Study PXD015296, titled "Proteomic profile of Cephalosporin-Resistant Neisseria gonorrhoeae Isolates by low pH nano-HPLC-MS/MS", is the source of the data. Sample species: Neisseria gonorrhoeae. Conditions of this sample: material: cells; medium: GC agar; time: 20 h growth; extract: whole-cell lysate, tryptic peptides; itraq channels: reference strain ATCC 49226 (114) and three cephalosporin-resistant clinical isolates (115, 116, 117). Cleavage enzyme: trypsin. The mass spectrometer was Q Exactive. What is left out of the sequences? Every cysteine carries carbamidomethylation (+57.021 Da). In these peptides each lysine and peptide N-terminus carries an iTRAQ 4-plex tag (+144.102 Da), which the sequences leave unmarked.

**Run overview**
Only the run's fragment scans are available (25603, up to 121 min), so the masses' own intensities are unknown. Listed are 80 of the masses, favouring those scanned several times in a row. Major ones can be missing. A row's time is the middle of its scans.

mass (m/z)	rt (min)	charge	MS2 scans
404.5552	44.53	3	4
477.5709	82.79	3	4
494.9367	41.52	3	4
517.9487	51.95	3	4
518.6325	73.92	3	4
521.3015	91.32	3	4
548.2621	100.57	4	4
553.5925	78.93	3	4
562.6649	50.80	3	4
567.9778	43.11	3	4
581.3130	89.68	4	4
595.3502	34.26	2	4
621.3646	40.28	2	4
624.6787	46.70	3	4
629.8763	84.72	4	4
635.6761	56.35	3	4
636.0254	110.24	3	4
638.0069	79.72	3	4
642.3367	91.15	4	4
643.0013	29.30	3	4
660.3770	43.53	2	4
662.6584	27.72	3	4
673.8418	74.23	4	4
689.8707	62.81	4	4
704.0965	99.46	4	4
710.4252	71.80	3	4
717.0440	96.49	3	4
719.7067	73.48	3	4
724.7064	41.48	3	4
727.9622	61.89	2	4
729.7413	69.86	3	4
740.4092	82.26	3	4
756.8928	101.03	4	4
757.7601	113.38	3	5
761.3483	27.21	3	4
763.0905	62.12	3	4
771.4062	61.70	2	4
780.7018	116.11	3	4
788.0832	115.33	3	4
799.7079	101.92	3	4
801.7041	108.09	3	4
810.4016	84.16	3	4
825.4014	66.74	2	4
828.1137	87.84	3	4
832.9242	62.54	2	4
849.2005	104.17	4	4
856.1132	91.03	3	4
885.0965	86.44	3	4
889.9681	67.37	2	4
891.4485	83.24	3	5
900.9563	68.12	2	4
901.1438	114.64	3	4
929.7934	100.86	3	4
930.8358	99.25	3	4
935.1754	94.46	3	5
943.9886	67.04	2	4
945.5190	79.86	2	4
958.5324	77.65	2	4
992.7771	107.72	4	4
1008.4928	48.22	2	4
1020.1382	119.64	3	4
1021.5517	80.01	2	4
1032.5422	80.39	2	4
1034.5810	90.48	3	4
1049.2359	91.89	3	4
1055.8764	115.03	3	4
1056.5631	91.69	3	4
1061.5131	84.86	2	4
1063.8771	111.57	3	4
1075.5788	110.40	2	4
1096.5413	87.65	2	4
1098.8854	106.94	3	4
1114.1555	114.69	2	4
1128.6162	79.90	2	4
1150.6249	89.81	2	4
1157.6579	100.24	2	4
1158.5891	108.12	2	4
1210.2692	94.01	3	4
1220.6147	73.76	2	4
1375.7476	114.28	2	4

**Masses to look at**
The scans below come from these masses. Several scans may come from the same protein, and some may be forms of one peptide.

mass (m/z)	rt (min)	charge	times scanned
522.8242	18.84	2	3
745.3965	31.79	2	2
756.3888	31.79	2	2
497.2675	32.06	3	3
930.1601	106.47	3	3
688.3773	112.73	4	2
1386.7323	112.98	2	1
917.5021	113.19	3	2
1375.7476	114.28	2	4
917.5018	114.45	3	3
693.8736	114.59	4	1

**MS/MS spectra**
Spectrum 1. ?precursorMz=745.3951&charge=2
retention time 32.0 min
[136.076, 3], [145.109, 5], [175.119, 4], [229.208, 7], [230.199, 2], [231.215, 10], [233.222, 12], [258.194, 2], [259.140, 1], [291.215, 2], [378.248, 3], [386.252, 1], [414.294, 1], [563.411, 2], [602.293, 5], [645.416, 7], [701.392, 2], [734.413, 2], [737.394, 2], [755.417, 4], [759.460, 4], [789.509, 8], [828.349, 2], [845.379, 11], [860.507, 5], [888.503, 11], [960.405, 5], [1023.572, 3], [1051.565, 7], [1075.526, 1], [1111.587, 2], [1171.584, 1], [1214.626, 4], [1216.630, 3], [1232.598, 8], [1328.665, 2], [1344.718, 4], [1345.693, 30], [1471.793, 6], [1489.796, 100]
Annotation: y1+ 175.119, y4+ 602.293, y6+ 845.379, y7+ 960.405, y8+ 1232.598, b1+ 258.194, b3+ 645.416, b4+ 759.460, b5+ 888.503, b6+ 1051.565, b7+ 1214.626, y2-NH3+ 259.140, y6-NH3+ 828.349, a1+ 230.199, a5+ 860.507, a6+ 1023.572, p+ 1489.796, imm. Y 136.076, cleaved tag 145.109
Plausible peptides:
1. LKDNEYYTR (high)
Source protein: LysM domain-containing protein (ESCNG_160013, A0AB74EQ34)

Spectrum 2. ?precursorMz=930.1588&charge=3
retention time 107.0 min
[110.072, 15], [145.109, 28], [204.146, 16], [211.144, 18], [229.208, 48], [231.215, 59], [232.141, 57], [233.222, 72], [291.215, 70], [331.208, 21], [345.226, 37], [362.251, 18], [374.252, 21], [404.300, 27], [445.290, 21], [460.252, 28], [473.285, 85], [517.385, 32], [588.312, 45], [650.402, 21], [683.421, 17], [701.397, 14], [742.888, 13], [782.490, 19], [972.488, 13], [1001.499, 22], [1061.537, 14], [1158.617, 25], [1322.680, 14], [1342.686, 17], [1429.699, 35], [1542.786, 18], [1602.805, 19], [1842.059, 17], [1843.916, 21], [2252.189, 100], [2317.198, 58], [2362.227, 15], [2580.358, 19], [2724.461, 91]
Annotation: y1+ 291.215, b1+ 232.141, b2+ 345.226, b3+ 473.285, b5+ 683.421, b6+ 782.490, y2-CH4SO+ 374.252, y4-CH4SO+ 650.402, y11-CH4SO+ 1429.699, y12-CH4SO+ 1542.786, y15-CH4SO+ 1843.916, y19-CH4SO+ 2252.189, a1+ 204.146, a3+ 445.290, cleaved tag 145.109
Plausible peptides:
1. SIQPLVVETAISEIQQGDYLM[Oxidation]K with a sodium ion in place of a proton (+21.982 Da); the site is not settled (low)
Source protein: LysM domain-containing protein (ESCNG_160013, A0AB74EQ34), if the peptide is right

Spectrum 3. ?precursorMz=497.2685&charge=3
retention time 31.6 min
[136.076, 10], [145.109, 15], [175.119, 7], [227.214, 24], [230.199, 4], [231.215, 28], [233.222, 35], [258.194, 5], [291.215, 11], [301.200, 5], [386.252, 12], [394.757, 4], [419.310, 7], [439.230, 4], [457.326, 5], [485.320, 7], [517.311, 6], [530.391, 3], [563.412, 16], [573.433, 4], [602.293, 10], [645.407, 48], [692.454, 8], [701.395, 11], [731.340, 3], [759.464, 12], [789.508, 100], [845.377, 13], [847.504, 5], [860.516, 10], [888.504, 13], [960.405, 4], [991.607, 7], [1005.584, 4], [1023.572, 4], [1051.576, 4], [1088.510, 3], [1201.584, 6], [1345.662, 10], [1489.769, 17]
Same neutral mass as scan 1, at another charge and at about the same time. Recurring here: that scan's b1+, b4+, b5+, b6+, y1+, y4+, y6+ and y7+.
Annotation: y1+ 175.119, y3+ 439.230, y4+ 602.293, y5+ 731.340, y6+ 845.377, y7+ 960.405, b1+ 258.194, b2+ 530.391, b4+ 759.464, b5+ 888.504, b6+ 1051.576, a1+ 230.199, a6+ 1023.572, imm. Y 136.076, cleaved tag 145.109
Plausible peptides:
1. LKDNEYYTR (high)
Source protein: LysM domain-containing protein (ESCNG_160013, A0AB74EQ34)
Probably co-isolated: LAGVTDPEKK (3+), giving y1+ 291.215, b3+ 386.252, b4+ 485.320, y2+ 563.412, y3+ 692.454, b6+ 701.395, y4+ 789.508, y6+ 1005.584

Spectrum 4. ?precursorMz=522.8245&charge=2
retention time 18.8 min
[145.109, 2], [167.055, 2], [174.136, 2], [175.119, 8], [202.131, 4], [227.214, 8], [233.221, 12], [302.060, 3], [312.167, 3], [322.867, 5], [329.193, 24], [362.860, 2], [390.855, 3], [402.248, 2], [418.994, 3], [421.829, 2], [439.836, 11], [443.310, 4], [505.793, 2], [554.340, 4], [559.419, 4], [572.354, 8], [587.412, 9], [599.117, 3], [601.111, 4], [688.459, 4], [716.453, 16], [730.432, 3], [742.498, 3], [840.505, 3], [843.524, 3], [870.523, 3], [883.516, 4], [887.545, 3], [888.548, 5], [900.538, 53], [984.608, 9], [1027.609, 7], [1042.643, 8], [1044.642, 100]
Annotation: y1+ 175.119, y3+ 329.193, y5+ 730.432, y6+ 843.524, b1+ 202.131, b3+ 587.412, b4+ 716.453, b6+ 870.523, y3-NH3+ 312.167, a1+ 174.136, a3+ 559.419, a4+ 688.459, p+ 1044.642, cleaved tag 145.109
Plausible peptides:
1. GLKEPGR (high)
Source protein: LysM domain-containing protein (ESCNG_160013, A0AB74EQ34)

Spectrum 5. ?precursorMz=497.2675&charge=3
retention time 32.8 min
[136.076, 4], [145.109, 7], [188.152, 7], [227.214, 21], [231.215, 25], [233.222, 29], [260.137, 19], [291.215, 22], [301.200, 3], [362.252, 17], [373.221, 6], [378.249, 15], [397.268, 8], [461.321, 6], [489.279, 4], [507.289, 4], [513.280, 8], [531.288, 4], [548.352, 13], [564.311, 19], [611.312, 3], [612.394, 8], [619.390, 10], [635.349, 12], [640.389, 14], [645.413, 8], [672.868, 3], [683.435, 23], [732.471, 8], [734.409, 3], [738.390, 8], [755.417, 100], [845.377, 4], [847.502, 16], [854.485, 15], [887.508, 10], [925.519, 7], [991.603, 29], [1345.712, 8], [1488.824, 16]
Annotation: y6+ 845.377, b3+ 645.413, imm. Y 136.076, cleaved tag 145.109
Plausible peptides:
1. LKDNEYYTR (low)
Source protein: LysM domain-containing protein (ESCNG_160013, A0AB74EQ34), if the peptide is right
Probably co-isolated: LRPEDVAGESK (3+), giving y1+ 291.215, y2+ 378.249, y3+ 507.289, y4+ 564.311, y5+ 635.349, b4+ 640.389, b5+ 755.417, b6+ 854.485, b7+ 925.519

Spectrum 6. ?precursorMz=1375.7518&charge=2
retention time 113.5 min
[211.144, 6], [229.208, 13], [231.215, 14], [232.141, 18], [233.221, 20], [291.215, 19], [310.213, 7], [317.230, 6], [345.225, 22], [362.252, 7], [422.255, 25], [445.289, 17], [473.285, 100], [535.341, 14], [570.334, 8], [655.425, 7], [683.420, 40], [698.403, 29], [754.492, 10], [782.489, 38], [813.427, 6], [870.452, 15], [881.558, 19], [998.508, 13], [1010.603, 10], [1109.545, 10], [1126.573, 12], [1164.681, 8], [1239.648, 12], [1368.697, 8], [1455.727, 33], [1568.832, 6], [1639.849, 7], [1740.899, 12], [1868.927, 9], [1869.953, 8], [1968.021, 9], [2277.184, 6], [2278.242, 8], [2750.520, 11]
Annotation: y1+ 291.215, y2+ 422.255, y3+ 535.341, y4+ 698.403, y5+ 813.427, y6+ 870.452, y7+ 998.508, y8+ 1126.573, y9+ 1239.648, y10+ 1368.697, y11+ 1455.727, y13+ 1639.849, y14+ 1740.899, y15+ 1869.953, b1+ 232.141, b2+ 345.225, b3+ 473.285, b4+ 570.334, b5+ 683.420, b6+ 782.489, b7+ 881.558, b8+ 1010.603, y8-NH3+ 1109.545, b10-H2O+ 1164.681, a2+ 317.230, a3+ 445.289, a5+ 655.425, a6+ 754.492, PL internal 211.144, PLV internal 310.213
Plausible peptides:
1. SIQPLVVETAISEIQQGDYLMK (high)
Source protein: LysM domain-containing protein (ESCNG_160013, A0AB74EQ34)

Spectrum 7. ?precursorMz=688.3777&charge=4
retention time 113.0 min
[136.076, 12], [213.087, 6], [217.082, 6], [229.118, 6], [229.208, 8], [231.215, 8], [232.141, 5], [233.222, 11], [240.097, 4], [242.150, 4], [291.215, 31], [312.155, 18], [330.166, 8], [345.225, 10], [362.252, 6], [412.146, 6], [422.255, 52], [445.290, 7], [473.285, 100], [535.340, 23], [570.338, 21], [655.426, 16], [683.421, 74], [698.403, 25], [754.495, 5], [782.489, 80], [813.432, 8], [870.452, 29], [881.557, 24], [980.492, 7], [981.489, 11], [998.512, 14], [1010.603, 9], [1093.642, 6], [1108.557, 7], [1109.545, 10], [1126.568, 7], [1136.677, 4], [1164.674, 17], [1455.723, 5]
The same neutral mass as scan 6, in a different charge state. Shared peaks include scan 6's y2+, y3+, y4+, y5+, y6+, y7+, y8+ and y11+.
Annotation: y1+ 291.215, y2+ 422.255, y3+ 535.340, y4+ 698.403, y5+ 813.432, y6+ 870.452, y7+ 998.512, y8+ 1126.568, y11+ 1455.723, b1+ 232.141, b2+ 345.225, b3+ 473.285, b4+ 570.338, b5+ 683.421, b6+ 782.489, b7+ 881.557, b8+ 1010.603, y7-H2O+ 980.492, y7-NH3+ 981.489, y8-H2O+ 1108.557, y8-NH3+ 1109.545, b9-H2O+ 1093.642, b10-H2O+ 1164.674, a3+ 445.290, a5+ 655.426, a6+ 754.495, SE internal 217.082, VE internal 229.118, IQ internal 242.150, VET-H2O internal 312.155, VET internal 330.166, imm. Y 136.076
Plausible peptides:
1. SIQPLVVETAISEIQQGDYLMK (high)
Source protein: LysM domain-containing protein (ESCNG_160013, A0AB74EQ34)

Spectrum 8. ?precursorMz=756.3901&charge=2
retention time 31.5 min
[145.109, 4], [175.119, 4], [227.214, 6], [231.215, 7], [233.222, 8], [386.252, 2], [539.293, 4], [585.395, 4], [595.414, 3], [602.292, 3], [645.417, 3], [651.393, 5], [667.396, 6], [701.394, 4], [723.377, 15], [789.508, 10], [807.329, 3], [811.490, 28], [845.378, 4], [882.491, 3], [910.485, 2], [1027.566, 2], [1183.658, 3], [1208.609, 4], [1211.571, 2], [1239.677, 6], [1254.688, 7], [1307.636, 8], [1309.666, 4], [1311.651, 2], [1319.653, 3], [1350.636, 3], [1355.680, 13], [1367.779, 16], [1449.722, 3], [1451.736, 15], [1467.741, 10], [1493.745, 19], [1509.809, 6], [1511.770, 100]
Annotation: y1+ 175.119, y4+ 602.292, y6+ 845.378, b3+ 667.396, b5+ 910.485, b8-H2O+ 1319.653, a5+ 882.491, p+ 1511.770, cleaved tag 145.109
Plausible peptides:
1. LKDNEYYTR plus a sodium ion in place of a proton (+21.982 Da), site not determined (low)
Source protein: LysM domain-containing protein (ESCNG_160013, A0AB74EQ34), if the peptide is right

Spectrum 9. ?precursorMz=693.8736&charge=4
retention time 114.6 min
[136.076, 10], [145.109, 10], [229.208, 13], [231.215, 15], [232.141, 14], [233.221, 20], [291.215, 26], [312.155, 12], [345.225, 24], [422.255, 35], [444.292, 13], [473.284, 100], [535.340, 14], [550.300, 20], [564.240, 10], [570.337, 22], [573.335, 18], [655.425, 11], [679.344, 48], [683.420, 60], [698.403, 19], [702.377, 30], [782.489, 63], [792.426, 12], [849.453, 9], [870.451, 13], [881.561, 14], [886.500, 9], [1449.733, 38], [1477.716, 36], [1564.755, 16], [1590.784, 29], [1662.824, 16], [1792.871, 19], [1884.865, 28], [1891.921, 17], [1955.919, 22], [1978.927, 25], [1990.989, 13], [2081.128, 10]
Relative to scan 6, this peptide measures about 21.98 Da heavier. Recurring here: that scan's b5+, b6+, b7+, y1+, y2+, y3+, y4+ and y6+. Moved by the same mass: scan 6's y11+ to 1477.716, y15+ to 1891.921.
Annotation: y1+ 291.215, y2+ 422.255, y3+ 535.340, y4+ 698.403, y6+ 870.451, y11+ 1477.716, y12+ 1590.784, y15+ 1891.921, y16+ 1990.989, b1+ 232.141, b2+ 345.225, b3+ 473.284, b4+ 570.337, b5+ 683.420, b6+ 782.489, b7+ 881.561, a5+ 655.425, imm. Y 136.076, cleaved tag 145.109
Plausible peptides:
1. SIQPLVVETAISEIQQGDYLMK with a sodium ion in place of a proton (+21.982 Da); the site is not settled (fairly high)
Source protein: LysM domain-containing protein (ESCNG_160013, A0AB74EQ34)

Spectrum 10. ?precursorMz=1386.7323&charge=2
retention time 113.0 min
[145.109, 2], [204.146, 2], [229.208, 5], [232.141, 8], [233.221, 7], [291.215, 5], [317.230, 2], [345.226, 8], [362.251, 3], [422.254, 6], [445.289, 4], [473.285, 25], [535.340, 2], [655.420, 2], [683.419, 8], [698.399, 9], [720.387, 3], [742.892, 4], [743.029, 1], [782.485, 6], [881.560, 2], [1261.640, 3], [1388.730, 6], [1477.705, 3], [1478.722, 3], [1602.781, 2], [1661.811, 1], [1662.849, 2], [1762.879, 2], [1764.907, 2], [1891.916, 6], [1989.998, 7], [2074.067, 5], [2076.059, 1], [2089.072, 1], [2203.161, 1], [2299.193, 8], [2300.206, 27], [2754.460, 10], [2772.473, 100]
The same neutral mass as scan 9, at another charge, but 2 min earlier. Shared peaks include scan 9's b6+, b7+, y1+, y2+, y3+, y4+, y11+ and y15+.
Annotation: y1+ 291.215, y2+ 422.254, y3+ 535.340, y4+ 698.399, y11+ 1477.705, y13+ 1661.811, y14+ 1762.879, y15+ 1891.916, y18+ 2203.161, y19+ 2300.206, b1+ 232.141, b2+ 345.226, b3+ 473.285, b5+ 683.419, b6+ 782.485, b7+ 881.560, a1+ 204.146, a2+ 317.230, a3+ 445.289, p+ 2772.473, cleaved tag 145.109
Plausible peptides:
1. SIQPLVVETAISEIQQGDYLMK with a sodium ion in place of a proton (+21.982 Da) (unlocalised) (fairly high)
Source protein: LysM domain-containing protein (ESCNG_160013, A0AB74EQ34)

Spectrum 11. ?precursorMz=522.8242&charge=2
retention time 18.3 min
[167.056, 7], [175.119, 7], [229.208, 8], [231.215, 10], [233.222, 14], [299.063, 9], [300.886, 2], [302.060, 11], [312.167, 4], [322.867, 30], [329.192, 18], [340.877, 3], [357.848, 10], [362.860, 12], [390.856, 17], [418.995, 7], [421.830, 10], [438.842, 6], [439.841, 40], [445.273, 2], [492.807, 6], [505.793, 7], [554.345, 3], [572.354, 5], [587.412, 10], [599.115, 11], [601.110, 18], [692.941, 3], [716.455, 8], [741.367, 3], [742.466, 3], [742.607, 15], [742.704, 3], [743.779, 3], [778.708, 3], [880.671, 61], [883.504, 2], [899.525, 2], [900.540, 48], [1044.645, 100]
Same precursor as scan 4. Recurring here: scan 4's b3+, b4+, y1+ and y3+.
Annotation: y1+ 175.119, y3+ 329.192, b3+ 587.412, b4+ 716.455, y3-NH3+ 312.167, p+ 1044.645
Plausible peptides:
1. GLKEPGR (fairly high)
Source protein: LysM domain-containing protein (ESCNG_160013, A0AB74EQ34)

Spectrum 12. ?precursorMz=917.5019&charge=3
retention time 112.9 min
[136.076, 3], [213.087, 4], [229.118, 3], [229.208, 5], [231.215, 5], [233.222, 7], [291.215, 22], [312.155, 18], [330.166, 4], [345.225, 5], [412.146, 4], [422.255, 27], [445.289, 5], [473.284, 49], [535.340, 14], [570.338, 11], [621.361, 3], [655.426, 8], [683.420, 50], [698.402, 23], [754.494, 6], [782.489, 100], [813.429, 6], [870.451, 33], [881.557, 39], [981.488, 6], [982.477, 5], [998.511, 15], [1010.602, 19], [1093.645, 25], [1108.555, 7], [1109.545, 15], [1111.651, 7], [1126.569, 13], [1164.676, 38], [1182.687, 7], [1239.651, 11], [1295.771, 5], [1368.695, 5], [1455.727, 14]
Same neutral mass as scan 7, at another charge and at about the same time. Shared peaks include scan 7's y2+, y3+, y4+, y5+, y6+, y7+, y8+ and y11+.
Annotation: y1+ 291.215, y2+ 422.255, y3+ 535.340, y4+ 698.402, y5+ 813.429, y6+ 870.451, y7+ 998.511, y8+ 1126.569, y9+ 1239.651, y10+ 1368.695, y11+ 1455.727, b2+ 345.225, b3+ 473.284, b4+ 570.338, b5+ 683.420, b6+ 782.489, b7+ 881.557, b8+ 1010.602, b9+ 1111.651, b10+ 1182.687, b11+ 1295.771, y7-NH3+ 981.488, y8-H2O+ 1108.555, y8-NH3+ 1109.545, b9-H2O+ 1093.645, b10-H2O+ 1164.676, a3+ 445.289, a5+ 655.426, a6+ 754.494, VE internal 229.118, VET-H2O internal 312.155, VET internal 330.166, imm. Y 136.076
Plausible peptides:
1. SIQPLVVETAISEIQQGDYLMK (high)
Source protein: LysM domain-containing protein (ESCNG_160013, A0AB74EQ34)

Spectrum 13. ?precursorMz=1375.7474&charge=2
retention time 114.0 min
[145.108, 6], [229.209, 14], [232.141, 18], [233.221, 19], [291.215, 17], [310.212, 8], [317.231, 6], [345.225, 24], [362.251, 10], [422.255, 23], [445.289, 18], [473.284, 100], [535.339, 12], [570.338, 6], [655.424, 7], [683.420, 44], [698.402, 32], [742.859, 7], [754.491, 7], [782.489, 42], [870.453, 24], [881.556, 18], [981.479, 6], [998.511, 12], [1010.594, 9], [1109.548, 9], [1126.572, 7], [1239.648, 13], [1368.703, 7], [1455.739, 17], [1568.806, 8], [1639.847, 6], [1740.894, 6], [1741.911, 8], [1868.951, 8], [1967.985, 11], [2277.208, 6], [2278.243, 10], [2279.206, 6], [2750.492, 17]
The same neutral mass as scan 7, in a different charge state. Recurring here: scan 7's y1+, y2+, y3+, y4+, y6+, y7+, y8+ and y11+.
Annotation: y1+ 291.215, y2+ 422.255, y3+ 535.339, y4+ 698.402, y6+ 870.453, y7+ 998.511, y8+ 1126.572, y9+ 1239.648, y10+ 1368.703, y11+ 1455.739, y12+ 1568.806, y13+ 1639.847, y14+ 1740.894, b1+ 232.141, b2+ 345.225, b3+ 473.284, b4+ 570.338, b5+ 683.420, b6+ 782.489, b7+ 881.556, b8+ 1010.594, y7-NH3+ 981.479, y8-NH3+ 1109.548, a2+ 317.231, a3+ 445.289, a5+ 655.424, a6+ 754.491, p+ 2750.492, PLV internal 310.212, cleaved tag 145.108, y14+ isotope 1741.911
Plausible peptides:
1. SIQPLVVETAISEIQQGDYLMK (high)
Source protein: LysM domain-containing protein (ESCNG_160013, A0AB74EQ34)

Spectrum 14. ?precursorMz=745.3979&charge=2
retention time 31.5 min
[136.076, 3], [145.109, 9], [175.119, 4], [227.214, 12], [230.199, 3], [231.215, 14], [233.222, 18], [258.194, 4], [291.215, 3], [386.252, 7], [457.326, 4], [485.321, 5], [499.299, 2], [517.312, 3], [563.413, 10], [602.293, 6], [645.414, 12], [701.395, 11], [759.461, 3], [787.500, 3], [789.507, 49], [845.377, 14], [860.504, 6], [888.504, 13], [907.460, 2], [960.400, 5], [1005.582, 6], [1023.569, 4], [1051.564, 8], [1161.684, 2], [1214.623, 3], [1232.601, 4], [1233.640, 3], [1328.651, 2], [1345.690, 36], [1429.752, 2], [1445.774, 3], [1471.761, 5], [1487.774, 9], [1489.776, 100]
Same neutral mass as scan 3, in a different charge state and at about the same time. The peaks in common include that scan's b1+, b4+, b5+, b6+, y1+, y4+, y6+ and y7+.
Annotation: y1+ 175.119, y4+ 602.293, y6+ 845.377, y7+ 960.400, y8+ 1232.601, b1+ 258.194, b3+ 645.414, b4+ 759.461, b5+ 888.504, b6+ 1051.564, b7+ 1214.623, a1+ 230.199, a5+ 860.504, a6+ 1023.569, imm. Y 136.076, cleaved tag 145.109
Plausible peptides:
1. LKDNEYYTR (high)
Source protein: LysM domain-containing protein (ESCNG_160013, A0AB74EQ34)
Probably co-isolated: LAGVTDPEKK (2+), giving y1+ 291.215, b3+ 386.252, b4+ 485.321, y2+ 563.413, b6+ 701.395, y4+ 789.507, y6+ 1005.582

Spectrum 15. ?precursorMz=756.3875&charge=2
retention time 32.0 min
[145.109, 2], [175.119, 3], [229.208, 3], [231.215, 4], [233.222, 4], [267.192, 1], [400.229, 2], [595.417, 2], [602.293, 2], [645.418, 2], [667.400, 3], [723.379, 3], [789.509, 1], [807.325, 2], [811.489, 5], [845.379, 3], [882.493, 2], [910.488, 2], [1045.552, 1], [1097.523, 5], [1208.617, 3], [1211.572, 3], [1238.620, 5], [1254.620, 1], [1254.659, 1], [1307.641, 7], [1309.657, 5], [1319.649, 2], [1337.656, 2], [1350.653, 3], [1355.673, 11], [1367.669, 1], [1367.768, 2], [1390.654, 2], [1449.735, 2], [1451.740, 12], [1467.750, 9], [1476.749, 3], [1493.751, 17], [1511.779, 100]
Annotation: y1+ 175.119, y4+ 602.293, y6+ 845.379, b3+ 667.400, b5+ 910.488, b8+ 1337.656, b8-H2O+ 1319.649, a5+ 882.493, a8+ 1309.657, p+ 1511.779, cleaved tag 145.109
Plausible peptides:
1. LKDNEYYTR with a sodium ion in place of a proton (+21.982 Da); the site is not settled (low)
Source protein: LysM domain-containing protein (ESCNG_160013, A0AB74EQ34), if the peptide is right

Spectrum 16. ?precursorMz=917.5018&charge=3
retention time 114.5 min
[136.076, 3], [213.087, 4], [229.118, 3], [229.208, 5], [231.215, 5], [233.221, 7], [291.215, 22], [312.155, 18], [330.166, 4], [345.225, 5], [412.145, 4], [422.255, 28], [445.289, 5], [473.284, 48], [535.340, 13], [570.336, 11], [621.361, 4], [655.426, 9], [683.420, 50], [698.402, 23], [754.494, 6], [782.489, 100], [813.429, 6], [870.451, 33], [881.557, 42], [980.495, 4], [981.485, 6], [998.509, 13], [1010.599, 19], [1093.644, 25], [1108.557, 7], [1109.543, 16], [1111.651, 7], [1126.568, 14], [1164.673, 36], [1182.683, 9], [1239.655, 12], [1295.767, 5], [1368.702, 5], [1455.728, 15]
Same precursor as scan 12, but 2 min later. Recurring here: that scan's y4+, y5+, y6+, y7+, y8+, y9+, y10+ and y11+.
Annotation: y1+ 291.215, y2+ 422.255, y3+ 535.340, y4+ 698.402, y5+ 813.429, y6+ 870.451, y7+ 998.509, y8+ 1126.568, y9+ 1239.655, y10+ 1368.702, y11+ 1455.728, b2+ 345.225, b3+ 473.284, b4+ 570.336, b5+ 683.420, b6+ 782.489, b7+ 881.557, b8+ 1010.599, b9+ 1111.651, b10+ 1182.683, b11+ 1295.767, y7-H2O+ 980.495, y7-NH3+ 981.485, y8-H2O+ 1108.557, y8-NH3+ 1109.543, b9-H2O+ 1093.644, b10-H2O+ 1164.673, a3+ 445.289, a5+ 655.426, a6+ 754.494, VE internal 229.118, VET-H2O internal 312.155, VET internal 330.166, imm. Y 136.076
Plausible peptides:
1. SIQPLVVETAISEIQQGDYLMK (high)
Source protein: LysM domain-containing protein (ESCNG_160013, A0AB74EQ34)

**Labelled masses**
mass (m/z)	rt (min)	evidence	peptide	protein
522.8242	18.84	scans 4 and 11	GLKEPGR	LysM domain-containing protein (A0AB74EQ34)
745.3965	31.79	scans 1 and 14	LKDNEYYTR	LysM domain-containing protein (A0AB74EQ34)
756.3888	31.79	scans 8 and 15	LKDNEYYTR and a sodium ion in place of a proton (+21.982 Da), position not fixed by the fragments (only a guess)	LysM domain-containing protein (A0AB74EQ34), if the peptide is right
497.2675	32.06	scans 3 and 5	LKDNEYYTR	LysM domain-containing protein (A0AB74EQ34)
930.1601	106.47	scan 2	SIQPLVVETAISEIQQGDYLM[Oxidation]K with a sodium ion in place of a proton (+21.982 Da); the site is not settled (only a guess)	LysM domain-containing protein (A0AB74EQ34), if the peptide is right
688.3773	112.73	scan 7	SIQPLVVETAISEIQQGDYLMK	LysM domain-containing protein (A0AB74EQ34)
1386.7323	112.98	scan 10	SIQPLVVETAISEIQQGDYLMK with a sodium ion in place of a proton (+21.982 Da) (unlocalised)	LysM domain-containing protein (A0AB74EQ34)
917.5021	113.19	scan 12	SIQPLVVETAISEIQQGDYLMK	LysM domain-containing protein (A0AB74EQ34)
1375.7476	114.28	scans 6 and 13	SIQPLVVETAISEIQQGDYLMK	LysM domain-containing protein (A0AB74EQ34)
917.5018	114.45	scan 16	SIQPLVVETAISEIQQGDYLMK	LysM domain-containing protein (A0AB74EQ34)
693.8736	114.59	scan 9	SIQPLVVETAISEIQQGDYLMK plus a sodium ion in place of a proton (+21.982 Da), site not determined	LysM domain-containing protein (A0AB74EQ34)

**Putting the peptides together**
- Scans 1, 3, 4, 6, 7, 9, 10, 11, 12, 13, 14 and 16: 3 peptides of LysM domain-containing protein (ESCNG_160013, A0AB74EQ34). These scans cover residues 193-199, 249-257 and 269-290 of its 436 residues. Scans 2, 5, 8 and 15 may belong here too.